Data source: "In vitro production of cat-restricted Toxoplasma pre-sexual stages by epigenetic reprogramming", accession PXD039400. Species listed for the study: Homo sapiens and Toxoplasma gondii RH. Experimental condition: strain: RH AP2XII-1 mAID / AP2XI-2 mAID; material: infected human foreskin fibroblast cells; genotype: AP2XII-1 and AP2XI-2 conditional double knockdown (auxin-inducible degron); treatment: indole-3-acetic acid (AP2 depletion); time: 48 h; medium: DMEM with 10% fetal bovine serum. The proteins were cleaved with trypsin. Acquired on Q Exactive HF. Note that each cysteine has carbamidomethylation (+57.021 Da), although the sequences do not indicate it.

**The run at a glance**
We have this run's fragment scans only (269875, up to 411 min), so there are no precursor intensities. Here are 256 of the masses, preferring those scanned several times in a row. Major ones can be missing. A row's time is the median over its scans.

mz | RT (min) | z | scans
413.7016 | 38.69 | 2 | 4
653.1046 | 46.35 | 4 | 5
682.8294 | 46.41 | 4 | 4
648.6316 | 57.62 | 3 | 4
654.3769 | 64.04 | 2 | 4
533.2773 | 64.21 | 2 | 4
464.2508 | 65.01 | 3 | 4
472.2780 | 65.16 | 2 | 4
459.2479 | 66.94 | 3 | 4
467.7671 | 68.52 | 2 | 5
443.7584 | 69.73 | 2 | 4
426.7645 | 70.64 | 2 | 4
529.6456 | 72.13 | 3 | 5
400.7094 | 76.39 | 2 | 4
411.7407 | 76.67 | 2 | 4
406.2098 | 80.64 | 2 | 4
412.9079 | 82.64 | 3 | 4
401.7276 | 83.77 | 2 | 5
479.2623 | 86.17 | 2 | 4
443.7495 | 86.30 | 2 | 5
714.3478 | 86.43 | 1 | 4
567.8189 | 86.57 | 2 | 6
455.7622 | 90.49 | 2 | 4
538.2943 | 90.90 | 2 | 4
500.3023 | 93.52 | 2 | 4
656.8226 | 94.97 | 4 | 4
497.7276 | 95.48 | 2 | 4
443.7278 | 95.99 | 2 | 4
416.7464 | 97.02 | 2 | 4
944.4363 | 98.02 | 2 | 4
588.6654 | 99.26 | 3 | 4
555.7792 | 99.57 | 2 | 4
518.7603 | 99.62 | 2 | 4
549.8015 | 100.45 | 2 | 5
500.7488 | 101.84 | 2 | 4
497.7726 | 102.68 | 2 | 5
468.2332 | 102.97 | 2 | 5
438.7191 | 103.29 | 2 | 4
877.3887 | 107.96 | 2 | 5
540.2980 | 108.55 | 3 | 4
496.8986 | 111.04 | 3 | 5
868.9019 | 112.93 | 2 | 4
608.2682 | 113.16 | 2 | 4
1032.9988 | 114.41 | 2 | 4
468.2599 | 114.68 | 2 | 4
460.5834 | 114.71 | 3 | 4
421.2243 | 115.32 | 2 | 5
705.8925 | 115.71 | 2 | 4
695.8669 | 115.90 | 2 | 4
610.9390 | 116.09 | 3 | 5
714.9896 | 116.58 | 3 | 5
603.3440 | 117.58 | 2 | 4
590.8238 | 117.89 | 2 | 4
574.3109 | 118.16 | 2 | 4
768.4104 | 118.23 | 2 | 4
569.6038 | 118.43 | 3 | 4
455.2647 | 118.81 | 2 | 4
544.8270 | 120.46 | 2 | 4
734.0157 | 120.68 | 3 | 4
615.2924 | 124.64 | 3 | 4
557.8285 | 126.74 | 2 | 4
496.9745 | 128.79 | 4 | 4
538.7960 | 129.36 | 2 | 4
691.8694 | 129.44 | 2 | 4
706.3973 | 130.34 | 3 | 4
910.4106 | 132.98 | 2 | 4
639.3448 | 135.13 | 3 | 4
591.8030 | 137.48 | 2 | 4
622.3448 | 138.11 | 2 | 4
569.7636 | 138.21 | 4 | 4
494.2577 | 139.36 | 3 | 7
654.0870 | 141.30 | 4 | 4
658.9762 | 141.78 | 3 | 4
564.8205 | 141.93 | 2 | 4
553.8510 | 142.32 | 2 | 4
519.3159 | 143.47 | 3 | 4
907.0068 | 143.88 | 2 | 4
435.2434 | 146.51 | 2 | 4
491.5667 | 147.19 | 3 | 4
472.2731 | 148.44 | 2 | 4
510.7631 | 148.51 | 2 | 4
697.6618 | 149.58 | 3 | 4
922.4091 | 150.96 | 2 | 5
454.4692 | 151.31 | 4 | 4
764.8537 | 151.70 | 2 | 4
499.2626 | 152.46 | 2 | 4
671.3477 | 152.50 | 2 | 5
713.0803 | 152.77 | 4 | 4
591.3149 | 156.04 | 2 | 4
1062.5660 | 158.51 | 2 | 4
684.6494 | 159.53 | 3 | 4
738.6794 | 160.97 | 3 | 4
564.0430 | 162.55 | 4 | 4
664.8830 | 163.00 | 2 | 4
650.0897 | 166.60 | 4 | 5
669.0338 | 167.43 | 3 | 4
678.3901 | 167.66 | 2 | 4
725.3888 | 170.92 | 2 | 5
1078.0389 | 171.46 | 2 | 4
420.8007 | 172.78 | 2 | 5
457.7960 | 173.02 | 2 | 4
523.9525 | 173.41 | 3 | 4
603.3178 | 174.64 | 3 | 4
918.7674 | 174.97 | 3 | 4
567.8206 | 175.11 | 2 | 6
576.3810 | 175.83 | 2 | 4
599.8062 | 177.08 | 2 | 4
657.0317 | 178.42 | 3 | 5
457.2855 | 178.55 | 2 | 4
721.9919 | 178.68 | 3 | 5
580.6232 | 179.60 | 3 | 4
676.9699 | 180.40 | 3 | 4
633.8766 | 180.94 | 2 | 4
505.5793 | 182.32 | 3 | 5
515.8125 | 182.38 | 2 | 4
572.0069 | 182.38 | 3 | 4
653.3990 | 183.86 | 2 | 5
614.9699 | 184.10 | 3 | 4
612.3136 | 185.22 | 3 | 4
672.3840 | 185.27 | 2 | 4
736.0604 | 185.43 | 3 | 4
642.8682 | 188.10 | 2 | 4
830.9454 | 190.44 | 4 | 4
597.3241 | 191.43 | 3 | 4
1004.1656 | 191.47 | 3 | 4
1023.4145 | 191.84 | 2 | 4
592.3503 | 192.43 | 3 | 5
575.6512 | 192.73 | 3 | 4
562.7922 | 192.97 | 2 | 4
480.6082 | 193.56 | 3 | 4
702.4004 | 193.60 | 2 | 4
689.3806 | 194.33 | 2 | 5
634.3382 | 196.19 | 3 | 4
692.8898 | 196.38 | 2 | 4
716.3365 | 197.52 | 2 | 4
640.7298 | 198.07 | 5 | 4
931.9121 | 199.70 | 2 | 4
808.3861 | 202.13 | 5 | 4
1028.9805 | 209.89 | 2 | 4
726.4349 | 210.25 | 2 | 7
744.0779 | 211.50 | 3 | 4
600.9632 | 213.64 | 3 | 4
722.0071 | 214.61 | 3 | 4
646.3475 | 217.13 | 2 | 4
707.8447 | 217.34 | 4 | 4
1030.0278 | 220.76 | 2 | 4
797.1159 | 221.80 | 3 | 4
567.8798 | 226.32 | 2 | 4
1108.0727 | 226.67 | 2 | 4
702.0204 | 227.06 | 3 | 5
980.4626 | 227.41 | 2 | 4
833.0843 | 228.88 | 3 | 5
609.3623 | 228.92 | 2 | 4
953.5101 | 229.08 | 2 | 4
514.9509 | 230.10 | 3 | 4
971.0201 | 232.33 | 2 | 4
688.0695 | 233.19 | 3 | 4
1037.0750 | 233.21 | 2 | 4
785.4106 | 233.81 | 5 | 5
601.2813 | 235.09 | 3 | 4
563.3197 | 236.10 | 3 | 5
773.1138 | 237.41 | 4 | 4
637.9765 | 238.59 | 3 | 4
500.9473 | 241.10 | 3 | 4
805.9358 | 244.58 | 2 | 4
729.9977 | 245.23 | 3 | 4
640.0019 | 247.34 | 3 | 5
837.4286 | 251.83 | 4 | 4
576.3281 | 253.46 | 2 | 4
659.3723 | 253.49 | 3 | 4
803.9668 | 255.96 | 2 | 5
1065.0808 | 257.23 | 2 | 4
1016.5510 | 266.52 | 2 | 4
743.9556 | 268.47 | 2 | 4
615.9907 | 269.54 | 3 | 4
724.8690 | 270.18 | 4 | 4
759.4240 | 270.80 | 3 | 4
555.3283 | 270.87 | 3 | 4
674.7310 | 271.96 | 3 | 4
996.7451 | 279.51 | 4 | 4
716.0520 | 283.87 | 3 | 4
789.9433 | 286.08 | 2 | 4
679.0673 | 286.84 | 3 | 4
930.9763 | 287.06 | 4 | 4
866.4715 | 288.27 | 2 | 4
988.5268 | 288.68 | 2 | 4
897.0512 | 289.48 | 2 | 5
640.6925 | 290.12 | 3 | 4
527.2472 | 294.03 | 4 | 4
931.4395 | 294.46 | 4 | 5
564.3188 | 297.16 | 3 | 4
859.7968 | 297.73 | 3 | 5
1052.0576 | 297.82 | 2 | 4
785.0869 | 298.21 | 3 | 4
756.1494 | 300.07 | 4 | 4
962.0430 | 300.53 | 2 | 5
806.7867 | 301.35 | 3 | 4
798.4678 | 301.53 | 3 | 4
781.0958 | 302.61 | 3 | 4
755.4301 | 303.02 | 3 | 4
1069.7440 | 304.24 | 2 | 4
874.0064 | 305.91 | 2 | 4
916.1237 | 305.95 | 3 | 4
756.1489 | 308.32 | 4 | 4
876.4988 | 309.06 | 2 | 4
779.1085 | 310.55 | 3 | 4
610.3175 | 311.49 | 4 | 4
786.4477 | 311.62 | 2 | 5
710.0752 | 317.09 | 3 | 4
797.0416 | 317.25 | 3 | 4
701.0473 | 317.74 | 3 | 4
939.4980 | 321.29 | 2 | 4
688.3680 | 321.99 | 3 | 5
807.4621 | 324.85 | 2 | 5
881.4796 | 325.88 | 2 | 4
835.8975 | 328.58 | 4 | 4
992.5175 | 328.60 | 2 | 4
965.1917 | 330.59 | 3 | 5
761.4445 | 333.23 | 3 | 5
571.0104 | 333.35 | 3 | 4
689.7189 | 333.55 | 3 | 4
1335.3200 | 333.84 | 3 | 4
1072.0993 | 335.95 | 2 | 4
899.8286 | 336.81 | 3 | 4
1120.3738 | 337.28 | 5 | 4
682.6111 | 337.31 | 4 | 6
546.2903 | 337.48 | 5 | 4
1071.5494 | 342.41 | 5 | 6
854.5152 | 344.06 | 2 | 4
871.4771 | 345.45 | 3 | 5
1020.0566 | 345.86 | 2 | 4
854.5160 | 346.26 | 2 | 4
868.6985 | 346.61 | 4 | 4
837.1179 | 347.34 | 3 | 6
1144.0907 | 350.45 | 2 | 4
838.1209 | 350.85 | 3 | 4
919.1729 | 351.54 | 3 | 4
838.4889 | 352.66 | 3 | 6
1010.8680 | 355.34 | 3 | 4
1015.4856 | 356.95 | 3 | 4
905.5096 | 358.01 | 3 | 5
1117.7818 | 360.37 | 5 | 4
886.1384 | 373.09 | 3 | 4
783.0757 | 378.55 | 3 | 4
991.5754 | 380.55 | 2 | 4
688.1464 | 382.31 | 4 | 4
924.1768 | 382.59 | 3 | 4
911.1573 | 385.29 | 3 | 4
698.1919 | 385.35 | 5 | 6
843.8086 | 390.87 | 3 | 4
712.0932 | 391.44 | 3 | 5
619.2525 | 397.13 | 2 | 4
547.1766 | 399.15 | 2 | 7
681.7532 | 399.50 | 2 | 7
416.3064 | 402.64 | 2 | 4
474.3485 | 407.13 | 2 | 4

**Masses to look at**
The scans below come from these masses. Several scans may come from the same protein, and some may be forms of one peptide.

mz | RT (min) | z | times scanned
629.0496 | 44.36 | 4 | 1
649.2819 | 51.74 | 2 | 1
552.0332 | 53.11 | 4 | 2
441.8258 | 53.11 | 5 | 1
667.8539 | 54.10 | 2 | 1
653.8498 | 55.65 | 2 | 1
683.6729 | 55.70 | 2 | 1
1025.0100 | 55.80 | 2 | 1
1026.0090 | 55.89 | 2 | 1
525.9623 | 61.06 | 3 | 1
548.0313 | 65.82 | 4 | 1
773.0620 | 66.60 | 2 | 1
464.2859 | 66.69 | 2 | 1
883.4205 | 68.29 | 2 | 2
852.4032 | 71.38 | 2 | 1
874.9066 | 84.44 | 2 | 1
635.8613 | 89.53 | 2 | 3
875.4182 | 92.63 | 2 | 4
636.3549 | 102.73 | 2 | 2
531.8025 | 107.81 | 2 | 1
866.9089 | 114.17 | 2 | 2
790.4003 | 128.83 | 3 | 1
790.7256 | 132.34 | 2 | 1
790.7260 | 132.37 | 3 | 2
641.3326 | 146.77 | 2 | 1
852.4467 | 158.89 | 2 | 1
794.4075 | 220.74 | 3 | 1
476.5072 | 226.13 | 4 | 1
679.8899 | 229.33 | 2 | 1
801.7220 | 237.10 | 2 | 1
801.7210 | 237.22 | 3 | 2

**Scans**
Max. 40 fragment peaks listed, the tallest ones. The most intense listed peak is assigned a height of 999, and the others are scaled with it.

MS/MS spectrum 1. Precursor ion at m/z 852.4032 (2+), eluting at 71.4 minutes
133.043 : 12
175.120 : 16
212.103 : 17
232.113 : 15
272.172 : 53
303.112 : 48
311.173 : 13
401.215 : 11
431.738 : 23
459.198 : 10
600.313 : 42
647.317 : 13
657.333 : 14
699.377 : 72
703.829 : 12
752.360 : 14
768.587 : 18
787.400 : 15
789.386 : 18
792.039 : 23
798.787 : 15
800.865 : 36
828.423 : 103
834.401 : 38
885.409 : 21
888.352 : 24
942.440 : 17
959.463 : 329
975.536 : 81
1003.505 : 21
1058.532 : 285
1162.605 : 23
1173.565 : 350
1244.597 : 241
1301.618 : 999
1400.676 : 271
Matched peaks:
175.12 y1 +R
272.17 y2 +P
401.22 y3 +E
600.31 y5 +QA
699.38 y6 +V
828.42 y7 +E
959.46 y8 +M
1058.53 y9 +V
1173.57 y10 +D
1244.60 y11 +A
1301.62 y12 +G
1400.68 y13 +V
303.11 b3 +AAC
459.20 b5 +VG
942.44 y8-NH3
133.04 C(cam) immonium
ID: AACVGADVMEVQAEPR at M+1
Assignment confidence: 99%
Alternative assignments: none close
Protein: Bifunctional protein FolC subfamily protein (BN1205_018620, B9Q6A0, Toxoplasma gondii)

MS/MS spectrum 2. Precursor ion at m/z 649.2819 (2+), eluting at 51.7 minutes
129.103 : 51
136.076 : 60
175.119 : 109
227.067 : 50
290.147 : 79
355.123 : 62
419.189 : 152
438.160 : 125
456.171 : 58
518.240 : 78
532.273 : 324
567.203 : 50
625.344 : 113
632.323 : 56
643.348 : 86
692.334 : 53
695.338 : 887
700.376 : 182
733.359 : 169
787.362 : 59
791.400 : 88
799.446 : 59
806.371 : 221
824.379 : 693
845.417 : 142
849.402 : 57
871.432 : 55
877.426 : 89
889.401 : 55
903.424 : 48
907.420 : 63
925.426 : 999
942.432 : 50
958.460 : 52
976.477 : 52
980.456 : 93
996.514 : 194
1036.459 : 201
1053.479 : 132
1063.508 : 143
Matched peaks:
175.12 y1 +R
290.15 y2 +D
419.19 y3 +E
532.27 y4 +L
695.34 y5 +Y
824.38 y6 +E
925.43 y7 +T
1053.48 y8 +Q
806.37 y6-H2O
907.42 y7-H2O
1036.46 y8-NH3
518.24 y8-H2O++
227.07 b2-H2O
355.12 b3-H2O
456.17 b4-H2O
136.08 Y immonium
ID: EDQTEYLEDR
Assignment confidence: 99%
Alternative assignments: none close
Protein: Heat shock protein 90 (BN1205_082150, A0A0F7V6Y1, Toxoplasma gondii)

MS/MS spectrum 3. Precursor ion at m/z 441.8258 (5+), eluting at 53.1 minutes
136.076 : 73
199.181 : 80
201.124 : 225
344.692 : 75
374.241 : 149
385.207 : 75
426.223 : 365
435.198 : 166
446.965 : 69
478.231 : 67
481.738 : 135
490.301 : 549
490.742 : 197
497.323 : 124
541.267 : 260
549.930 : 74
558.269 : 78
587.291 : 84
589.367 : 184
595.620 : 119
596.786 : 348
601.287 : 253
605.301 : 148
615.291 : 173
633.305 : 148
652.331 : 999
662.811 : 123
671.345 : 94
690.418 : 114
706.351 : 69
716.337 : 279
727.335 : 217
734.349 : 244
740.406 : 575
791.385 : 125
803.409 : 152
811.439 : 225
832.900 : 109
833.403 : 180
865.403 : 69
Matched peaks:
344.69 y5++
426.22 y6++ +Y
490.74 y7++ +E
541.27 y8++ +T
605.30 y9++ +Q
662.81 y10++ +D
727.34 y11++ +E
791.39 y12++ +K
587.29 b14+++
558.27 y4-NH3
671.35 y5-NH3
481.74 y7-H2O++
596.79 y9-NH3++
199.18 a2
136.08 Y immonium
ID: IILHM[Oxidation]KEDQTEYLEDRR
Assignment confidence: 99%
Alternative assignments: none close
Protein: Heat shock protein 90 (BN1205_082150, A0A0F7V6Y1, Toxoplasma gondii)

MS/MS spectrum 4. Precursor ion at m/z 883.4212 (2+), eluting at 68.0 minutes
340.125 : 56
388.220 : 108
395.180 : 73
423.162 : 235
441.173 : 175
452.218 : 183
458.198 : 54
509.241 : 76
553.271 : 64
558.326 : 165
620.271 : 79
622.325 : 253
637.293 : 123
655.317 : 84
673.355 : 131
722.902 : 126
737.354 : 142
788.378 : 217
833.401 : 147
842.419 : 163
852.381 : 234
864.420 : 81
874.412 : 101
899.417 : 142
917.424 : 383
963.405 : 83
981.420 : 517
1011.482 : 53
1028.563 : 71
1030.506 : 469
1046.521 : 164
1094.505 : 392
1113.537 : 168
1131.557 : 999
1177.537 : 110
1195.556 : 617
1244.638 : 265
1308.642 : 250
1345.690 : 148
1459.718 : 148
Matched peaks:
452.22 y4
622.33 y6 +GI
737.35 y7 +D
852.38 y8 +D
981.42 y9 +E
1094.51 y10 +I
1195.56 y11 +T
1308.64 y12 +L
458.20 b4
388.22 y4-CH4SO
558.33 y6-CH4SO
673.36 y7-CH4SO
788.38 y8-CH4SO
917.42 y9-CH4SO
963.41 y9-H2O
1030.51 y10-CH4SO
1131.56 y11-CH4SO
1177.54 y11-H2O
1244.64 y12-CH4SO
1345.69 y13-CH4SO
340.13 b3-NH3
441.17 b4-NH3
553.27 b5-H2O
1011.48 b9-H2O
874.41 precursor-H2O++
ID: QNNTLTIEDDGIGM[Oxidation]TK
Assignment confidence: 99%
Alternative assignments: none close
Protein: Heat shock protein 90 (BN1205_082150, A0A0F7V6Y1, Toxoplasma gondii)

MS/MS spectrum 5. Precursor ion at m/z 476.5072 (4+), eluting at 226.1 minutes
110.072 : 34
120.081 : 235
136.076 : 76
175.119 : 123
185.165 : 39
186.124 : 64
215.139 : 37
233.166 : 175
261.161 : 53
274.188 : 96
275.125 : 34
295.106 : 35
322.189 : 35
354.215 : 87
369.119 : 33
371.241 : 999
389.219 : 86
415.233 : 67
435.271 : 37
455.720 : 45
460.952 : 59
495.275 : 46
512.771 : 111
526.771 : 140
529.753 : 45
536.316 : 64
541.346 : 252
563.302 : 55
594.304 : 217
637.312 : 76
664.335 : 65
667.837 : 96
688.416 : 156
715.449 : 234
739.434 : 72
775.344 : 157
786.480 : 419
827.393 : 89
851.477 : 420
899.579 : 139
Matched peaks:
175.12 y1 +R
274.19 y2 +V
371.24 y3 +P
186.12 y3++
541.35 y5 +GI
688.42 y6 +F
851.48 y7 +Y
563.30 y9++ +HH
261.16 b2 +FL
389.22 b3 +Q
526.77 b8++
354.22 y3-NH3
233.17 a2
275.13 internal-HH
415.23 internal-FGIP
110.07 H immonium
120.08 F immonium
136.08 Y immonium
ID: FLQFLEHHYFGIPVR
Assignment confidence: 99%
Alternative assignments: none close
Protein: Bifunctional protein FolC subfamily protein (BN1205_018620, B9Q6A0, Toxoplasma gondii)

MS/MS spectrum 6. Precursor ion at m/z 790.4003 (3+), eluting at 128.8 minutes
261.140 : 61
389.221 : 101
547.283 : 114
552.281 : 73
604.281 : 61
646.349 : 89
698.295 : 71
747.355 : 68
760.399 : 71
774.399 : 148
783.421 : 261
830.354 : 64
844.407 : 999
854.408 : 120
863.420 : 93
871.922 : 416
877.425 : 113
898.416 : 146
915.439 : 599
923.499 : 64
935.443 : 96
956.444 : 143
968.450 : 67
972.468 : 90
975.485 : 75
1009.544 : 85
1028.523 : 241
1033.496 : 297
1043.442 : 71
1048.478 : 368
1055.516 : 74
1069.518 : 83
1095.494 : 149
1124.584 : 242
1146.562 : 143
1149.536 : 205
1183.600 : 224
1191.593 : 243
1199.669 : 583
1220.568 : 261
Matched peaks:
547.28 y6
646.35 y7 +V
783.42 y8 +H
1124.58 y11 +DII
871.92 y16++
915.44 y17++ +S
863.42 y16-NH3++
935.44 y18-NH3++
1055.52 y21-H2O++
ID: AVAAGLGSPQDDYDIIHVAGTNGK
Assignment confidence: 90%
Alternative assignments: none close
Protein: Bifunctional protein FolC subfamily protein (BN1205_018620, B9Q6A0, Toxoplasma gondii)

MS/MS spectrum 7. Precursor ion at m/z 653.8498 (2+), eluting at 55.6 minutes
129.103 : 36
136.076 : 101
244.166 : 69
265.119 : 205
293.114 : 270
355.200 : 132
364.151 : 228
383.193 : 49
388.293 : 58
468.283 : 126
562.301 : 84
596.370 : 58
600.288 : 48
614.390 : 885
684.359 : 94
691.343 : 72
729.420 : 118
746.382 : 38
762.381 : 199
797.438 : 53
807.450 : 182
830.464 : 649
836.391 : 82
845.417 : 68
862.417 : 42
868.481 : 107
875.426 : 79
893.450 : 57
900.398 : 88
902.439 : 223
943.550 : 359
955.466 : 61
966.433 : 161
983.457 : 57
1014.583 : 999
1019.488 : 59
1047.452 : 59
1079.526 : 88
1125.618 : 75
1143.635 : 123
Matched peaks:
388.29 y3 +KLK
614.39 y5 +PE
729.42 y6 +D
830.46 y7 +T
943.55 y8 +I
1014.58 y9 +A
1143.64 y10 +E
293.11 b2 +YE
364.15 b3 +A
129.10 y1-H2O
1125.62 y10-H2O
265.12 a2
355.20 internal-PEK
468.28 internal-PEKL
136.08 Y immonium
ID: YEAITDPEKLK
Assignment confidence: 99%
Alternative assignments: none close
Protein: Heat shock protein 90 (BN1205_082150, A0A0F7V6Y1, Toxoplasma gondii)

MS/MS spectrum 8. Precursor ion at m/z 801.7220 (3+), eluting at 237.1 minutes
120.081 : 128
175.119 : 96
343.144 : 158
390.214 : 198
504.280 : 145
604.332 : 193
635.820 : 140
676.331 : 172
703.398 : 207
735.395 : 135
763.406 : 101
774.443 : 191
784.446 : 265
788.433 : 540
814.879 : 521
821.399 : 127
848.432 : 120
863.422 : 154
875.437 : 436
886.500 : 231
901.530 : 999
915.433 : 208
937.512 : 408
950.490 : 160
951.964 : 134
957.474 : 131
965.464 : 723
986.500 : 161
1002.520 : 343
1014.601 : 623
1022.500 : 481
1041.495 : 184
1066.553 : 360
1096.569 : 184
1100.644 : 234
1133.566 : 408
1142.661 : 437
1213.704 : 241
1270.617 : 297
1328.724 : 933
Matched peaks:
175.12 y1 +R
504.28 y4 +TLD
676.33 y6 +GD
1002.52 y9 +NVL
1133.57 y10 +M
1270.62 y11 +H
635.82 y11++
814.88 y14++ +GWD
965.46 y17++ +TSI
343.14 b3-H2O
ID: CTVITSIGWDHMNVLGDTLDR
Assignment confidence: 90%
Alternative assignments: none close
Protein: Bifunctional protein FolC subfamily protein (BN1205_018620, B9Q6A0, Toxoplasma gondii)

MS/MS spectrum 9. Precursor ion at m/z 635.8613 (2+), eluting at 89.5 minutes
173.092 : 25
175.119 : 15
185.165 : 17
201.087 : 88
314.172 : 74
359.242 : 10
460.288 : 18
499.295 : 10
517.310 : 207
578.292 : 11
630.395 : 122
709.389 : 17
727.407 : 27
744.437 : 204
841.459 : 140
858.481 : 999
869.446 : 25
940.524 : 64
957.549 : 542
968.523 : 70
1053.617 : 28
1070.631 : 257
Matched peaks:
175.12 y1 +R
359.24 y3 +IA
460.29 y4 +T
517.31 y5 +G
630.40 y6 +L
744.44 y7 +N
858.48 y8 +N
957.55 y9 +V
1070.63 y10 +L
201.09 b2 +AE
314.17 b3 +L
499.30 y5-H2O
727.41 y7-NH3
841.46 y8-NH3
940.52 y9-NH3
1053.62 y10-NH3
173.09 a2
ID: AELVNNLGTIAR
Assignment confidence: 99%
Alternative assignments: none close
Protein: Heat shock protein 90 (BN1205_082150, A0A0F7V6Y1, Toxoplasma gondii)

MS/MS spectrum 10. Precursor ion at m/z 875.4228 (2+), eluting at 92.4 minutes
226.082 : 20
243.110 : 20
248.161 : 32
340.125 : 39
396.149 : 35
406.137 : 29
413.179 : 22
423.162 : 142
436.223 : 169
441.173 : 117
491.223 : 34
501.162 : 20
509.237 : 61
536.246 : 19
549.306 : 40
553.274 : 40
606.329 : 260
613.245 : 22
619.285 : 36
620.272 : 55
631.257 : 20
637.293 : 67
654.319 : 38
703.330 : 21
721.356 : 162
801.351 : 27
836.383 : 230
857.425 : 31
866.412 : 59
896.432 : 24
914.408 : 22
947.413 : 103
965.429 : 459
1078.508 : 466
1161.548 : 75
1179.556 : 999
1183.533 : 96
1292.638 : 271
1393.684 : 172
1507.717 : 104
Compared with scan 4, the neutral mass is about 16.00 Da lighter. Moved by the same mass: scan 4's y4 to 436.22, y6 to 606.33, y7 to 721.36, y8 to 836.38, y9 to 965.43.
Matched peaks:
248.16 y2 +TK
436.22 y4 +GM
549.31 y5 +I
606.33 y6 +G
721.36 y7 +D
836.38 y8 +D
965.43 y9 +E
1078.51 y10 +I
1179.56 y11 +T
1292.64 y12 +L
1393.68 y13 +T
1507.72 y14 +N
243.11 b2 +QN
947.41 y9-H2O
1161.55 y11-H2O
226.08 b2-NH3
340.13 b3-NH3
441.17 b4-NH3
553.27 b5-H2O
654.32 b6-H2O
1183.53 b11-H2O
866.41 precursor-H2O++
ID: QNNTLTIEDDGIGMTK
Assignment confidence: 99%
Alternative assignments: none close
Protein: Heat shock protein 90 (BN1205_082150, A0A0F7V6Y1, Toxoplasma gondii)

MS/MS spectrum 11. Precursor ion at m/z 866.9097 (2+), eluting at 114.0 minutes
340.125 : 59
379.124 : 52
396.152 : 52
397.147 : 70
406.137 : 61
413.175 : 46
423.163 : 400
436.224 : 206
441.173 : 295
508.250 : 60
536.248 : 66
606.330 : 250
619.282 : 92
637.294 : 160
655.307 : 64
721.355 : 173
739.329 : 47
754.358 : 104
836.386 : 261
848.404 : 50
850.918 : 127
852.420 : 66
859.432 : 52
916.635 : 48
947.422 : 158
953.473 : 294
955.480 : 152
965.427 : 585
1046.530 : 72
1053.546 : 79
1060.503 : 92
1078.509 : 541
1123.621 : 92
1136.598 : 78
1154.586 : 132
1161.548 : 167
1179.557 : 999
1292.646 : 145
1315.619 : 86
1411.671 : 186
Compared with scan 10, the neutral mass is about 17.03 Da lighter. Recurring here: that scan's y4, y6, y7, y8, y9, y10, y11 and y12.
Matched peaks:
436.22 y4
606.33 y6 +GI
721.36 y7 +D
836.39 y8 +D
965.43 y9 +E
1078.51 y10 +I
1179.56 y11 +T
1292.65 y12 +L
340.13 b3 +[Gln->pyro-Glu]-QNN
441.17 b4 +T
655.31 b6 +LT
947.42 y9-H2O
1060.50 y10-H2O
1161.55 y11-H2O
423.16 b4-H2O
536.25 b5-H2O
637.29 b6-H2O
ID: [Gln->pyro-Glu]-QNNTLTIEDDGIGMTK
Assignment confidence: 99%
Alternative assignments: none close
Protein: Heat shock protein 90 (BN1205_082150, A0A0F7V6Y1, Toxoplasma gondii)

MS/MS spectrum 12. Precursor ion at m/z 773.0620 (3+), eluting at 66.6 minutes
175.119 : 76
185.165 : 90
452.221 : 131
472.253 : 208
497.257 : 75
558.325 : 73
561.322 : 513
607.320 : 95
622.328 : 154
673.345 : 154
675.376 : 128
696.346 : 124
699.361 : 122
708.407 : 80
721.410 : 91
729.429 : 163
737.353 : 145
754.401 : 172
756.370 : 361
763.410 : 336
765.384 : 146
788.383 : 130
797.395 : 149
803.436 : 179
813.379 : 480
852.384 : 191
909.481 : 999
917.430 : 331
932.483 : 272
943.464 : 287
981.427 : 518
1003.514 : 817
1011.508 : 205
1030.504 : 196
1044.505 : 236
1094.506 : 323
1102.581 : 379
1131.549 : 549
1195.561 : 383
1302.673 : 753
Against scan 4, this peptide measures about 551.34 Da heavier. Shared peaks include scan 4's y4, y6, y7, y8, y9, y10 and y11.
Matched peaks:
452.22 y4
622.33 y6 +GI
737.35 y7 +D
852.38 y8 +D
981.43 y9 +E
1094.51 y10 +I
1195.56 y11 +T
558.33 y6-CH4SO
788.38 y8-CH4SO
917.43 y9-CH4SO
696.35 y13-H2O++
1044.51 y19-NH3++
185.17 a2
ID: IVPNKQNNTLTIEDDGIGM[Oxidation]TK
Assignment confidence: 90%
Alternative assignments: none close
Protein: Heat shock protein 90 (BN1205_082150, A0A0F7V6Y1, Toxoplasma gondii)

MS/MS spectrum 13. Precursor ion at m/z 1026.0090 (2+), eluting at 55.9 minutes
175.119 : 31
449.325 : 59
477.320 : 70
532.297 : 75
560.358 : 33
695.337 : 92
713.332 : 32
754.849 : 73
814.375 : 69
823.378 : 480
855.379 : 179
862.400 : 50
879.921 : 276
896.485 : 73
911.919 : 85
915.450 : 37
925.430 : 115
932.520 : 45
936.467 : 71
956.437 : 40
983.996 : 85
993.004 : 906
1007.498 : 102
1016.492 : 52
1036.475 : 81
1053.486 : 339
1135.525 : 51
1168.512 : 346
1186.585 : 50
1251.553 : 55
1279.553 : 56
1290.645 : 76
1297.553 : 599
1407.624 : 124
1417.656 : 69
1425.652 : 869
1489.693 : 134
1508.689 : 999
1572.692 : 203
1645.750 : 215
Matched peaks:
175.12 y1 +R
695.34 y5
925.43 y7 +TE
1053.49 y8 +Q
1168.51 y9 +D
1297.55 y10 +E
1425.65 y11 +K
713.33 y11++
1572.69 y12 +M[Oxidation]
855.38 y13++ +H
911.92 y14++ +L
477.32 b4
1279.55 y10-H2O
1508.69 y12-CH4SO
1645.75 y13-CH4SO
823.38 y13-CH4SO++
879.92 y14-CH4SO++
560.36 b5-CH4SO
932.52 b8-CH4SO
449.33 a4
993.00 precursor-CH4SO++
1016.49 precursor-NH3++
ID: IILHM[Oxidation]KEDQTEYLEDR at M+2
Assignment confidence: 99%
Alternative assignments: none close
Protein: Heat shock protein 90 (BN1205_082150, A0A0F7V6Y1, Toxoplasma gondii)

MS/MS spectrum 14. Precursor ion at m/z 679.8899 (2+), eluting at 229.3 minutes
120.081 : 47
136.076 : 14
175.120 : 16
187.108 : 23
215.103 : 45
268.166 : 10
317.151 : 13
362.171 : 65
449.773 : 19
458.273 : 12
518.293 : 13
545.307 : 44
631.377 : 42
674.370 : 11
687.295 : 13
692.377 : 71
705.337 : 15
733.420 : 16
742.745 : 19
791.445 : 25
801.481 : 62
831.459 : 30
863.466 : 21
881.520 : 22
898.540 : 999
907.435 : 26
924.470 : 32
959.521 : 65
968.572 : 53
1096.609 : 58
Matched peaks:
175.12 y1 +R
518.29 y4 +TLE
631.38 y5 +L
801.48 y7 +GI
898.54 y8 +P
449.77 y8++
215.10 b2 +DV
362.17 b3 +F
881.52 y8-NH3
187.11 a2
268.17 internal-PGI
120.08 F immonium
ID: DVFVPGILTLER
Assignment confidence: 99%
Alternative assignments: none close
Protein: Oxidation resistance protein 1 (TGRH88_068640, A0A7J6K0W2, Toxoplasma gondii)

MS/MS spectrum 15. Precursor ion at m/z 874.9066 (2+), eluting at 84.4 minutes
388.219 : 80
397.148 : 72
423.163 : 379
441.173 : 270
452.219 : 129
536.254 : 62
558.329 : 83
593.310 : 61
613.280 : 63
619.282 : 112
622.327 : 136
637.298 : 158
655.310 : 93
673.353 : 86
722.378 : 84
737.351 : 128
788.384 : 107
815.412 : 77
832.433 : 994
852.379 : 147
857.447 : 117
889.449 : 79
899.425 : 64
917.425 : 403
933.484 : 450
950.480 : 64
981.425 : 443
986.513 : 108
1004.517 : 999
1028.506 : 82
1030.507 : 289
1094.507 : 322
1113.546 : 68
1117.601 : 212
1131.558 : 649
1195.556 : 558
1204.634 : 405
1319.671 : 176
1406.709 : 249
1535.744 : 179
Against scan 11, the neutral mass is about 15.99 Da heavier. Recurring here: scan 11's b4 and b6. Moved by the same mass: scan 11's y4 to 452.22, y6 to 622.33, y7 to 737.35, y8 to 852.38, y9 to 981.43.
Matched peaks:
452.22 y4
622.33 y6 +GI
737.35 y7 +D
852.38 y8 +D
981.43 y9 +E
1094.51 y10 +I
1195.56 y11 +T
441.17 b4
655.31 b6 +LT
388.22 y4-CH4SO
558.33 y6-CH4SO
673.35 y7-CH4SO
788.38 y8-CH4SO
917.43 y9-CH4SO
1030.51 y10-CH4SO
1131.56 y11-CH4SO
423.16 b4-H2O
536.25 b5-H2O
637.30 b6-H2O
ID: [Gln->pyro-Glu]-QNNTLTIEDDGIGM[Oxidation]TK
Assignment confidence: 99%
Alternative assignments: none close
Protein: Heat shock protein 90 (BN1205_082150, A0A0F7V6Y1, Toxoplasma gondii)

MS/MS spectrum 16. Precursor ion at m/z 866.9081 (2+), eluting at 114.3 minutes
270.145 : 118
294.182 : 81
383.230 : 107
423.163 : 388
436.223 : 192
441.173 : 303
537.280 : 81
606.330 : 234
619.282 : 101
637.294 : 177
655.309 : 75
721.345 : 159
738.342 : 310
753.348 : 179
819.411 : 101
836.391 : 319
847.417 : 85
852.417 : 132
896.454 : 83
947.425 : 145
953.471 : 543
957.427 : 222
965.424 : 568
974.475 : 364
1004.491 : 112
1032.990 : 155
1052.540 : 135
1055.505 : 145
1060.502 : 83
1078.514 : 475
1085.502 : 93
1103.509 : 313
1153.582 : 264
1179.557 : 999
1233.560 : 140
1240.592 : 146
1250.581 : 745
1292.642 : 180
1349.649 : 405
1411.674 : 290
The same precursor as scan 11 and at about the same time. Recurring here: scan 11's y4, y6, y7, y8, y9, y10, y11 and y12.
Matched peaks:
436.22 y4
606.33 y6 +GI
721.35 y7 +D
836.39 y8 +D
965.42 y9 +E
1078.51 y10 +I
1179.56 y11 +T
1292.64 y12 +L
441.17 b4
655.31 b6 +LT
947.43 y9-H2O
1060.50 y10-H2O
423.16 b4-H2O
637.29 b6-H2O
ID: [Gln->pyro-Glu]-QNNTLTIEDDGIGMTK
Assignment confidence: 99%
Alternative assignments: none close
Protein: Heat shock protein 90 (BN1205_082150, A0A0F7V6Y1, Toxoplasma gondii)

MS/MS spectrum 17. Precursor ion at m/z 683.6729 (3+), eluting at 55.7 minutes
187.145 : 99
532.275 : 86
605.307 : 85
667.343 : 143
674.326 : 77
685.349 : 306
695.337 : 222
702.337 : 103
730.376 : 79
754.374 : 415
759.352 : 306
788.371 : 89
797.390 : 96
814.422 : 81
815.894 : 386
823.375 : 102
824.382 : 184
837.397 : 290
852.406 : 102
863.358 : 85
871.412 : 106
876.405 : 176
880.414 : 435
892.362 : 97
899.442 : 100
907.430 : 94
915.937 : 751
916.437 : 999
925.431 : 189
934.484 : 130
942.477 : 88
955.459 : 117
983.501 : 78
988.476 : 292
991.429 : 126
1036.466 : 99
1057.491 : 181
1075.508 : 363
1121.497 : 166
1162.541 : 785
Relative to scan 2, this peptide measures about 751.45 Da heavier. Shared peaks include that scan's y4, y5, y6 and y7.
Matched peaks:
532.28 y4
695.34 y5 +Y
824.38 y6 +E
925.43 y7 +T
907.43 y7-H2O
1036.47 y8-NH3
871.41 b14-H2O++
ID: IILHM[Oxidation]KEDQTEYLEDR
Assignment confidence: 90%
Alternative assignments: none close
Protein: Heat shock protein 90 (BN1205_082150, A0A0F7V6Y1, Toxoplasma gondii)

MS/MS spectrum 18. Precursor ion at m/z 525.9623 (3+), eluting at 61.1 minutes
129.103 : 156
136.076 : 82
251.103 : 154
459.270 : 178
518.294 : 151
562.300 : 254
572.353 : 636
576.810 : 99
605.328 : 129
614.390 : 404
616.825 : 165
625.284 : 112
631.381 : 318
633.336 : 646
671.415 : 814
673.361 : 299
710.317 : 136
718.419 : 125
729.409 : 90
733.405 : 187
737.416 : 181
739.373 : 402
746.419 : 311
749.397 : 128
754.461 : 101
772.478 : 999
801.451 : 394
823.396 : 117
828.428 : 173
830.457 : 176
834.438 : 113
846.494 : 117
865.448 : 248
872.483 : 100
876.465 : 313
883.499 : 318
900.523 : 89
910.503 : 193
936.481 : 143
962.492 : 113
Relative to scan 7, this peptide measures about 269.18 Da heavier. Shared peaks include that scan's y5, y6 and y7. Shifted by that mass: that scan's b2 to 562.30 (b4 here), b3 to 633.34 (b5 here).
Matched peaks:
614.39 y5
729.41 y6 +D
830.46 y7 +T
562.30 b4
633.34 b5 +A
746.42 b6 +I
962.49 b8 +TD
129.10 y1-H2O
136.08 Y immonium
ID: IRYEAITDPEKLK
Assignment confidence: 90%
Alternative assignments: none close
Protein: Heat shock protein 90 (BN1205_082150, A0A0F7V6Y1, Toxoplasma gondii)

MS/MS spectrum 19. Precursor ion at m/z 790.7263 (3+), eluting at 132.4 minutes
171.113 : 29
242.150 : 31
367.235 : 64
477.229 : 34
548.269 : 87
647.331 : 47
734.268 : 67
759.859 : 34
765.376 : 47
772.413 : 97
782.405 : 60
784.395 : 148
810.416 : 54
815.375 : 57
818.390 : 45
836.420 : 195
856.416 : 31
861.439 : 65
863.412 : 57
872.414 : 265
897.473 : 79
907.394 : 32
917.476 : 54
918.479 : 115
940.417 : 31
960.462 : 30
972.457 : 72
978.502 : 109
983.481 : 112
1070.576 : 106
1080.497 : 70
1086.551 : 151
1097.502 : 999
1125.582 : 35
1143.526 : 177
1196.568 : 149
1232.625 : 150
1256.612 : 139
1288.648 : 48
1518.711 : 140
Against scan 6, the neutral mass is about 0.98 Da heavier. Moved by the same mass, divided by the ion's charge: scan 6's y6 to 548.27, y7 to 647.33, y8 to 784.40, y11 to 1125.58, y16++ to 872.41.
Matched peaks:
477.23 y5
548.27 y6 +A
647.33 y7 +V
784.40 y8 +H
897.47 y9 +I
1125.58 y11 +DI
1288.65 y12 +Y
1518.71 y14 +DD
759.86 y14++
872.41 y16++ +PQ
171.11 b2 +AV
242.15 b3 +A
815.38 y15-NH3++
863.41 y16-H2O++
734.27 internal-PQDDYD
ID: AVAAGLGSPQDDYDIIHVAGTN[Deamidated]GK
Assignment confidence: 80%
Alternative assignments: anything else, probability 20%
Protein: Bifunctional protein FolC subfamily protein (BN1205_018620, B9Q6A0, Toxoplasma gondii), if the peptide is right

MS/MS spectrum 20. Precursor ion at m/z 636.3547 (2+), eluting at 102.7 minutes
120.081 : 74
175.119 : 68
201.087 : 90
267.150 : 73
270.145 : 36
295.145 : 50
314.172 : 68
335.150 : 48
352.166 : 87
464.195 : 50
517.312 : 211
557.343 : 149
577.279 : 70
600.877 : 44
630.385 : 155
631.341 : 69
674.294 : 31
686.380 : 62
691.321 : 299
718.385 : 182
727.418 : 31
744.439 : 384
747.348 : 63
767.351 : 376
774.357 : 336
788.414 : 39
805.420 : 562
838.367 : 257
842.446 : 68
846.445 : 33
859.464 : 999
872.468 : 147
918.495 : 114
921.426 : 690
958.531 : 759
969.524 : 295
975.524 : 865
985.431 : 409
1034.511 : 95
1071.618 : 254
Compared with scan 9, the neutral mass is about 0.99 Da heavier. The peaks in common include scan 9's b2, b3, y1, y5 and y7. Moved by the same mass: that scan's y8 to 859.46, y9 to 958.53, y10 to 1071.62.
Matched peaks:
175.12 y1 +R
517.31 y5
744.44 y7 +NL
859.46 y8 +N[Deamidated]
958.53 y9 +V
1071.62 y10 +L
201.09 b2 +AE
314.17 b3 +L
727.42 y7-NH3
842.45 y8-NH3
ID: AELVN[Deamidated]NLGTIAR
Assignment confidence: 99%
Alternative assignments: none close
Protein: Heat shock protein 90 (BN1205_082150, A0A0F7V6Y1, Toxoplasma gondii)

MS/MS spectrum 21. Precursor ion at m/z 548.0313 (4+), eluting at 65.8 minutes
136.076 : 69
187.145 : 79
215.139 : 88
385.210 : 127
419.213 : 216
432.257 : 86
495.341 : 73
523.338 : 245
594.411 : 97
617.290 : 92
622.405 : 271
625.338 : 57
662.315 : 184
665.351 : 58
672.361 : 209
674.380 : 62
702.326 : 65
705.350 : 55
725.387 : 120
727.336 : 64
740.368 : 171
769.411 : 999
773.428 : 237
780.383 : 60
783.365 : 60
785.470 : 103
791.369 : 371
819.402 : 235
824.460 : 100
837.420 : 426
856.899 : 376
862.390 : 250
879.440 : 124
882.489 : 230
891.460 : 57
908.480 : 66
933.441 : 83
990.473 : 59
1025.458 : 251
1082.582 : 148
Matched peaks:
727.34 y11++
791.37 y12++ +K
856.90 y13++ +M
617.29 y14+++ +H
136.08 Y immonium
ID: IILHMKEDQTEYLEDRR
Assignment confidence: 90%
Alternative assignments: none close
Protein: Heat shock protein 90 (BN1205_082150, A0A0F7V6Y1, Toxoplasma gondii)

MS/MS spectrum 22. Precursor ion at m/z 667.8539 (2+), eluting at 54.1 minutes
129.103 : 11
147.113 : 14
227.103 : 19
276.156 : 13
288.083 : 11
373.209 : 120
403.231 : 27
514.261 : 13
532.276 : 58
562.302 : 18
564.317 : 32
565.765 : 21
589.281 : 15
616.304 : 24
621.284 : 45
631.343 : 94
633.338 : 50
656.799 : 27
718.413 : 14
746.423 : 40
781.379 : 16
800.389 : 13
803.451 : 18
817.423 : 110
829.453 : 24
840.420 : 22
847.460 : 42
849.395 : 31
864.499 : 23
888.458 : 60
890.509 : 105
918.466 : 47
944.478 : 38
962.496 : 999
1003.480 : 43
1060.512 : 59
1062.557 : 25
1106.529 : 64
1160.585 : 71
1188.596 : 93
Compared with scan 18, this peptide measures about 241.17 Da lighter. The peaks in common include that scan's b4, b5, b6 and b8. Moved by the same mass: that scan's y5 to 373.21 (y3 here), y7 to 589.28 (y5 here).
Matched peaks:
147.11 y1 +K
276.16 y2 +E
373.21 y3 +P
589.28 y5 +TD
562.30 b4
633.34 b5 +A
746.42 b6 +I
962.50 b8 +TD
1188.60 b10 +PE
129.10 y1-H2O
829.45 b7-H2O
944.48 b8-H2O
227.10 internal-PE
ID: IRYEAITDPEK
Assignment confidence: 99%
Alternative assignments: none close
Protein: Heat shock protein 90 (BN1205_082150, A0A0F7V6Y1, Toxoplasma gondii)

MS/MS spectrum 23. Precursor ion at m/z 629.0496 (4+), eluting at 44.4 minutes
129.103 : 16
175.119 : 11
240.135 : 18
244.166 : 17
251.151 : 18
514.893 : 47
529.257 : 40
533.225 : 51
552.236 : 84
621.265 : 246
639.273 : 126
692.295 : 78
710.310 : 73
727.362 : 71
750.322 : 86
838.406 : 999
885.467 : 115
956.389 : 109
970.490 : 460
Matched peaks:
244.17 y2 +PK
970.49 y9
838.41 y16++
251.15 b2 +HL
552.24 b5 +DAD
639.27 b6 +S
710.31 b7 +A
129.10 y1-H2O
621.27 b6-H2O
692.30 b7-H2O
ID: HLDADSAQPSASPEHPASDREAPK
Assignment confidence: 90%
Alternative assignments: none close
Protein: Oxidation resistance protein 1 (TGRH88_068640, A0A7J6K0W2, Toxoplasma gondii)

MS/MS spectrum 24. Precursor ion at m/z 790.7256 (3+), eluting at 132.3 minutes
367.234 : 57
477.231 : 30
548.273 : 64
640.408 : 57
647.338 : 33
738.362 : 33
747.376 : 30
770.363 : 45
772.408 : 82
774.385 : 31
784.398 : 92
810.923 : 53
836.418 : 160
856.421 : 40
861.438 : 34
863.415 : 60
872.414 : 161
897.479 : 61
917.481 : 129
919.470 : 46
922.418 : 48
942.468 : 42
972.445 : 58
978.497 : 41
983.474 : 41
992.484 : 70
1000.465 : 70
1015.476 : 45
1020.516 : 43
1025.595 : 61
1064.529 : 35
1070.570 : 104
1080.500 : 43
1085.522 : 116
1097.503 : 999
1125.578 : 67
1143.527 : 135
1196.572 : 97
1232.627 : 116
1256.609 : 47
Relative to scan 6, the neutral mass is about 0.98 Da heavier. Shifted by that mass, divided by the ion's charge: scan 6's y7 to 647.34, y8 to 784.40, y11 to 1125.58, y16++ to 872.41.
Matched peaks:
477.23 y5
548.27 y6 +A
647.34 y7 +V
784.40 y8 +H
897.48 y9 +I
1125.58 y11 +DI
872.41 y16++
863.42 y16-H2O++
992.48 y19-NH3++
ID: AVAAGLGSPQDDYDIIHVAGTN[Deamidated]GK
Assignment confidence: 80%
Alternative assignments: anything else, probability 20%
Protein: Bifunctional protein FolC subfamily protein (BN1205_018620, B9Q6A0, Toxoplasma gondii), if the peptide is right

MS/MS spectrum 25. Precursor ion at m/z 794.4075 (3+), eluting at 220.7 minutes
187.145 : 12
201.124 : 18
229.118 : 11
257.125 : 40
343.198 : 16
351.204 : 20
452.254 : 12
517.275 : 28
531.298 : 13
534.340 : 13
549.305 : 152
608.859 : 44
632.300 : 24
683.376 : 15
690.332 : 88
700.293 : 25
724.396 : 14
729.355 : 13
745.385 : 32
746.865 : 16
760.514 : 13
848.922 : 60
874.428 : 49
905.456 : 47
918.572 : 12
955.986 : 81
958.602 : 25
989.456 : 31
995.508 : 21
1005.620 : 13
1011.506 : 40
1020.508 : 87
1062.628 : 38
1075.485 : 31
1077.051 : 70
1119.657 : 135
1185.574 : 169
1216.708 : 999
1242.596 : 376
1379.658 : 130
Matched peaks:
517.28 y4
632.30 y5 +D
745.39 y6 +I
874.43 y7 +E
989.46 y8 +D
1185.57 y10 +PV
1242.60 y11 +G
1379.66 y12 +H
690.33 y12++
848.92 y15++ +GFL
905.46 y16++ +L
955.99 y17++ +T
1020.51 y18++ +E
1077.05 y19++ +I
229.12 b2 +EV
1011.51 y18-H2O++
724.40 b7-H2O
201.12 a2
ID: EVIETLGFLHGPVDEIDVNER
Assignment confidence: 99%
Alternative assignments: none close
Protein: Bifunctional protein FolC subfamily protein (BN1205_018620, B9Q6A0, Toxoplasma gondii)
Probably co-isolated: AANLPGGSSALIIFVR (2+, m/z 793.46): b3 257.13, y4 534.34, y6 760.51, y10 1062.63, y11 1119.66, y12 1216.71

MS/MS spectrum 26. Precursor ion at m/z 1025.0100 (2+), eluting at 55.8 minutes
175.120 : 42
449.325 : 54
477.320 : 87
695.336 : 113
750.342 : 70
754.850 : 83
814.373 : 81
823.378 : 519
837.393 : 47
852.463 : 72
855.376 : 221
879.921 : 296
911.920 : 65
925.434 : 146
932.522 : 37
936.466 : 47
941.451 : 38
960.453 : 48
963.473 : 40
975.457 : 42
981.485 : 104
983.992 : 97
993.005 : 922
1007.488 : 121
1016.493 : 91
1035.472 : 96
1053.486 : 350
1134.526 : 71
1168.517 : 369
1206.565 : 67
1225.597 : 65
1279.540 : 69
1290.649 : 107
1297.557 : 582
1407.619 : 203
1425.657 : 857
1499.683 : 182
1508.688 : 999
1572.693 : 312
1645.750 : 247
Compared with scan 2, this peptide measures about 751.46 Da heavier. Recurring here: scan 2's y1, y5, y7 and y8.
Matched peaks:
175.12 y1 +R
695.34 y5
925.43 y7 +TE
1053.49 y8 +Q
1168.52 y9 +D
1297.56 y10 +E
1425.66 y11 +K
1572.69 y12 +M[Oxidation]
855.38 y13++ +H
911.92 y14++ +L
477.32 b4
1035.47 y8-H2O
1279.54 y10-H2O
1508.69 y12-CH4SO
1645.75 y13-CH4SO
823.38 y13-CH4SO++
879.92 y14-CH4SO++
932.52 b8-CH4SO
449.33 a4
993.01 precursor-CH4SO++
1016.49 precursor-NH3++
ID: IILHM[Oxidation]KEDQTEYLEDR
Assignment confidence: 90%
Alternative assignments: none close
Protein: Heat shock protein 90 (BN1205_082150, A0A0F7V6Y1, Toxoplasma gondii)

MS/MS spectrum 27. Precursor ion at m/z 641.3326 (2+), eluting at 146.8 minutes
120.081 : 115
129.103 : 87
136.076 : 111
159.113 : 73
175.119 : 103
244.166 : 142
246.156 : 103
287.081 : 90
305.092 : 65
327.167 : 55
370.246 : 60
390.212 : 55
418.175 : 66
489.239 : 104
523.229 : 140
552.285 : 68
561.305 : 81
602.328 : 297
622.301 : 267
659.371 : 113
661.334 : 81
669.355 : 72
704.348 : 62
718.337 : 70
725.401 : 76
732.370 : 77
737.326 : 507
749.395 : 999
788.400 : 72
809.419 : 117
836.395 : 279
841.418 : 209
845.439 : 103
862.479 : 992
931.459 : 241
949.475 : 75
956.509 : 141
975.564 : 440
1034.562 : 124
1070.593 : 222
Matched peaks:
175.12 y1 +R
246.16 y2 +A
489.24 y4 +QD
602.33 y5 +L
749.40 y6 +F
862.48 y7 +L
975.56 y8 +L
305.09 b3 +GSC
418.18 b4 +L
732.37 y6-NH3
287.08 b3-H2O
120.08 F immonium
ID: GSCLLFLQDAR at M+2
Assignment confidence: 99%
Alternative assignments: none close
Protein: Oxidation resistance protein 1 (TGRH88_068640, A0A7J6K0W2, Toxoplasma gondii)

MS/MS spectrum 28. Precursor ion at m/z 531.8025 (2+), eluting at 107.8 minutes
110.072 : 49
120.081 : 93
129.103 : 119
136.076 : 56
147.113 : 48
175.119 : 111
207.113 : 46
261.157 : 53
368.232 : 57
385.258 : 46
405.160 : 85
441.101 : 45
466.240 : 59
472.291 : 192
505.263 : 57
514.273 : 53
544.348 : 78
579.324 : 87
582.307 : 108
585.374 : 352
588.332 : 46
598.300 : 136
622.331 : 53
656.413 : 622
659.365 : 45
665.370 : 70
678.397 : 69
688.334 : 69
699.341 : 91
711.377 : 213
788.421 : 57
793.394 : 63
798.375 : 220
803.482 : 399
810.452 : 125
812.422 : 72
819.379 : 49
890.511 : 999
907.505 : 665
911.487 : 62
Matched peaks:
175.12 y1 +R
385.26 y3 +PL
472.29 y4 +S
585.37 y5 +L
656.41 y6 +A
803.48 y7 +F
890.51 y8 +S
368.23 y3-NH3
120.08 F immonium
ID: TASFALSPLR
Assignment confidence: 99%
Alternative assignments: none close
Protein: Oxidation resistance protein 1 (TGRH88_068640, A0A7J6K0W2, Toxoplasma gondii)

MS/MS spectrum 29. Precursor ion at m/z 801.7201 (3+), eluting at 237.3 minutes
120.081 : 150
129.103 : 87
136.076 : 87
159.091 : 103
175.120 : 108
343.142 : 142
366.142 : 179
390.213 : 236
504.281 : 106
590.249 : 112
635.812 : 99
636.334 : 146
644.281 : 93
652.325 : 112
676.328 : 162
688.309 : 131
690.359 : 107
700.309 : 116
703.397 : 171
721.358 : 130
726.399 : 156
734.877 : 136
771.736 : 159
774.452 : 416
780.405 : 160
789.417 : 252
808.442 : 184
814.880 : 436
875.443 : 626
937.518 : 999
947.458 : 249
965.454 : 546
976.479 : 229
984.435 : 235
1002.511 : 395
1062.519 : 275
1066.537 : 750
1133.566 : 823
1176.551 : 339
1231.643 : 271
The same precursor as scan 8 and at about the same time. Recurring here: that scan's y1, y4, y6, y9, y10, y11++, y14++ and y17++.
Matched peaks:
175.12 y1 +R
504.28 y4 +TLD
676.33 y6 +GD
789.42 y7 +L
1002.51 y9 +NV
1133.57 y10 +M
635.81 y11++ +H
814.88 y14++ +GWD
965.45 y17++ +TSI
1062.52 y19-H2O++
343.14 b3-H2O
159.09 W immonium
ID: CTVITSIGWDHMNVLGDTLDR
Assignment confidence: 90%
Alternative assignments: none close
Protein: Bifunctional protein FolC subfamily protein (BN1205_018620, B9Q6A0, Toxoplasma gondii)

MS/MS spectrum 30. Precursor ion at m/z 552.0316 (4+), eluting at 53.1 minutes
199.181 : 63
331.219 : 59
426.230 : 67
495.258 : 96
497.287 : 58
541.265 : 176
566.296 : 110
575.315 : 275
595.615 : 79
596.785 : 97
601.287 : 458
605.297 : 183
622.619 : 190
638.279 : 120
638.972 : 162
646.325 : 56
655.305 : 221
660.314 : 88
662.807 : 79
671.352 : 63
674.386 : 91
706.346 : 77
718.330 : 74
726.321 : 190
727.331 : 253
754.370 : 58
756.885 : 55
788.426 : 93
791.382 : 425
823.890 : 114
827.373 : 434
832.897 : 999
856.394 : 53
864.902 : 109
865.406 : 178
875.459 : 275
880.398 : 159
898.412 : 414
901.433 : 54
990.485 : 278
Same neutral mass as scan 3, in a different charge state and at about the same time. The peaks in common include scan 3's y8++, y9++, y10++, y11++ and y12++.
Matched peaks:
331.22 y2 +RR
541.27 y8++
605.30 y9++ +Q
662.81 y10++ +D
727.33 y11++ +E
791.38 y12++ +K
864.90 y13++ +M[Oxidation]
622.62 y14+++ +H
660.31 y15+++ +L
671.35 y5-NH3
596.79 y9-NH3++
718.33 y11-H2O++
832.90 y13-CH4SO++
856.39 y13-NH3++
199.18 a2
865.41 y13++ 13C
ID: IILHM[Oxidation]KEDQTEYLEDRR
Assignment confidence: 99%
Alternative assignments: none close
Protein: Heat shock protein 90 (BN1205_082150, A0A0F7V6Y1, Toxoplasma gondii)
Probably co-isolated: IDSNVGETLR (2+, m/z 552.29): y5 575.32, y6 674.39, y7 788.43, y8 875.46, y9 990.49

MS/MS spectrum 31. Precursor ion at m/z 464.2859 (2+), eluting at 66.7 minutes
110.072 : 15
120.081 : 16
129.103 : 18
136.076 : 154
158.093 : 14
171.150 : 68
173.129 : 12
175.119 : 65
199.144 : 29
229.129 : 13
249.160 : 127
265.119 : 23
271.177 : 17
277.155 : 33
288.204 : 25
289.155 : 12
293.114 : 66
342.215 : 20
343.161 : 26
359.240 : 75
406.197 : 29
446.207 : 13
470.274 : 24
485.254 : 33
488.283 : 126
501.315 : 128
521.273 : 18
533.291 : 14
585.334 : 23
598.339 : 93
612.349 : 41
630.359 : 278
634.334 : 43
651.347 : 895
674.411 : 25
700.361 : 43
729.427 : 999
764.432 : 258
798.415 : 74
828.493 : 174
Matched peaks:
175.12 y1 +R
288.20 y2 +L
501.32 y4 +NV
630.36 y5 +E
729.43 y6 +V
828.49 y7 +V
199.14 b2 +VV
158.09 y1-NH3
271.18 y2-NH3
612.35 y5-H2O
171.15 a2
343.16 internal-VEN
ID: VVVENVLR
Assignment confidence: 99%
Alternative assignments: none close
Protein: Bifunctional protein FolC subfamily protein (BN1205_018620, B9Q6A0, Toxoplasma gondii)
Probably co-isolated: YLYEIAR (2+, m/z 464.25): b2 277.16, y3 359.24, y4 488.28, y5 651.35, y6 764.43

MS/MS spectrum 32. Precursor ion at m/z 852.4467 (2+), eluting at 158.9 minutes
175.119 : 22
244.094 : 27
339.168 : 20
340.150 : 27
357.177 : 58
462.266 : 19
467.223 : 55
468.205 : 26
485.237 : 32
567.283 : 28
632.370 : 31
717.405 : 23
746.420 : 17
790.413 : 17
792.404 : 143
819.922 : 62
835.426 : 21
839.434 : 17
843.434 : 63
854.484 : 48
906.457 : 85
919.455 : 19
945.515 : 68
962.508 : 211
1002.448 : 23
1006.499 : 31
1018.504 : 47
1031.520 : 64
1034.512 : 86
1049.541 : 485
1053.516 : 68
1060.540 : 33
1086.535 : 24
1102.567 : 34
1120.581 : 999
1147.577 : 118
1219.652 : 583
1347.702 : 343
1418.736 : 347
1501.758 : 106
Matched peaks:
175.12 y1 +R
462.27 y4 +SSL
632.37 y6 +GL
792.40 y7 +C
962.51 y9 +GL
1049.54 y10 +S
1120.58 y11 +A
1219.65 y12 +V
1347.70 y13 +Q
244.09 b2 +QD
357.18 b3 +L
485.24 b4 +Q
1031.52 y10-H2O
1102.57 y11-H2O
339.17 b3-H2O
340.15 b3-NH3
467.22 b4-H2O
468.21 b4-NH3
567.28 b5-NH3
843.43 precursor-H2O++
ID: QDLQVASGLCGLSSLR
Assignment confidence: 99%
Alternative assignments: none close
Protein: Bifunctional protein FolC subfamily protein (BN1205_018620, B9Q6A0, Toxoplasma gondii)

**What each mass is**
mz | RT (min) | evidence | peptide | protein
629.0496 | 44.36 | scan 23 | HLDADSAQPSASPEHPASDREAPK | Oxidation resistance protein 1 (A0A7J6K0W2)
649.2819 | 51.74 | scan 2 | EDQTEYLEDR | Heat shock protein 90 (A0A0F7V6Y1)
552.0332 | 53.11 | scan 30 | IILHM[Oxidation]KEDQTEYLEDRR | Heat shock protein 90 (A0A0F7V6Y1)
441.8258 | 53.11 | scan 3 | IILHM[Oxidation]KEDQTEYLEDRR | Heat shock protein 90 (A0A0F7V6Y1)
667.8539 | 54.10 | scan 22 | IRYEAITDPEK | Heat shock protein 90 (A0A0F7V6Y1)
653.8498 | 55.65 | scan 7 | YEAITDPEKLK | Heat shock protein 90 (A0A0F7V6Y1)
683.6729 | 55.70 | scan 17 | IILHM[Oxidation]KEDQTEYLEDR | Heat shock protein 90 (A0A0F7V6Y1)
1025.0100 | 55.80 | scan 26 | IILHM[Oxidation]KEDQTEYLEDR | Heat shock protein 90 (A0A0F7V6Y1)
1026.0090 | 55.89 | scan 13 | IILHM[Oxidation]KEDQTEYLEDR at M+2 | Heat shock protein 90 (A0A0F7V6Y1)
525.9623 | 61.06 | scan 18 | IRYEAITDPEKLK | Heat shock protein 90 (A0A0F7V6Y1)
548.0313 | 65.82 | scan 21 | IILHMKEDQTEYLEDRR | Heat shock protein 90 (A0A0F7V6Y1)
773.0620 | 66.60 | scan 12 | IVPNKQNNTLTIEDDGIGM[Oxidation]TK | Heat shock protein 90 (A0A0F7V6Y1)
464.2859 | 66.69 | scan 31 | VVVENVLR | Bifunctional protein FolC subfamily protein (B9Q6A0)
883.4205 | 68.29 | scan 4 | QNNTLTIEDDGIGM[Oxidation]TK | Heat shock protein 90 (A0A0F7V6Y1)
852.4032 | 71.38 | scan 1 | AACVGADVMEVQAEPR at M+1 | Bifunctional protein FolC subfamily protein (B9Q6A0)
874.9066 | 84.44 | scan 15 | [Gln->pyro-Glu]-QNNTLTIEDDGIGM[Oxidation]TK | Heat shock protein 90 (A0A0F7V6Y1)
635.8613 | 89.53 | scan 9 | AELVNNLGTIAR | Heat shock protein 90 (A0A0F7V6Y1)
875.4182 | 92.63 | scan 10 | QNNTLTIEDDGIGMTK | Heat shock protein 90 (A0A0F7V6Y1)
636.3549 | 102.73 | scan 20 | AELVN[Deamidated]NLGTIAR | Heat shock protein 90 (A0A0F7V6Y1)
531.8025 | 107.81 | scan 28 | TASFALSPLR | Oxidation resistance protein 1 (A0A7J6K0W2)
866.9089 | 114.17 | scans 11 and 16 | [Gln->pyro-Glu]-QNNTLTIEDDGIGMTK | Heat shock protein 90 (A0A0F7V6Y1)
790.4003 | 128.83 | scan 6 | AVAAGLGSPQDDYDIIHVAGTNGK | Bifunctional protein FolC subfamily protein (B9Q6A0)
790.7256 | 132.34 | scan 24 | AVAAGLGSPQDDYDIIHVAGTN[Deamidated]GK (uncertain) | Bifunctional protein FolC subfamily protein (B9Q6A0), if the peptide is right
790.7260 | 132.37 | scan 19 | AVAAGLGSPQDDYDIIHVAGTN[Deamidated]GK (uncertain) | Bifunctional protein FolC subfamily protein (B9Q6A0), if the peptide is right
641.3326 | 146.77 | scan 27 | GSCLLFLQDAR at M+2 | Oxidation resistance protein 1 (A0A7J6K0W2)
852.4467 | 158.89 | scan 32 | QDLQVASGLCGLSSLR | Bifunctional protein FolC subfamily protein (B9Q6A0)
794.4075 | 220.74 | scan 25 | EVIETLGFLHGPVDEIDVNER | Bifunctional protein FolC subfamily protein (B9Q6A0)
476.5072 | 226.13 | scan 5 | FLQFLEHHYFGIPVR | Bifunctional protein FolC subfamily protein (B9Q6A0)
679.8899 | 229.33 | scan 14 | DVFVPGILTLER | Oxidation resistance protein 1 (A0A7J6K0W2)
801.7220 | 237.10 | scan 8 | CTVITSIGWDHMNVLGDTLDR | Bifunctional protein FolC subfamily protein (B9Q6A0)
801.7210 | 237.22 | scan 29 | CTVITSIGWDHMNVLGDTLDR | Bifunctional protein FolC subfamily protein (B9Q6A0)

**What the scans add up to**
- Scans 1, 5, 6, 8, 25, 29, 31 and 32: 7 peptides of Bifunctional protein FolC subfamily protein (BN1205_018620, B9Q6A0, Toxoplasma gondii). These scans cover residues 33-56, 162-182, 213-228, 242-249, 275-290, 353-367 and 517-537 of its 553 residues. Scans 19 and 24 may belong here too.
- Scans 2, 3, 4, 7, 9, 10, 11, 12, 13, 15, 16, 17, 18, 20, 21, 22, 26 and 30: 9 peptides of Heat shock protein 90 (BN1205_082150, A0A0F7V6Y1, Toxoplasma gondii). These scans cover residues 46-58, 67-99 and 175-191 of its 708 residues.
- Scans 14, 23, 27 and 28: 4 peptides of Oxidation resistance protein 1 (TGRH88_068640, A0A7J6K0W2, Toxoplasma gondii). These scans cover residues 468-479, 780-803, 893-902 and 1269-1279 of its 1392 residues.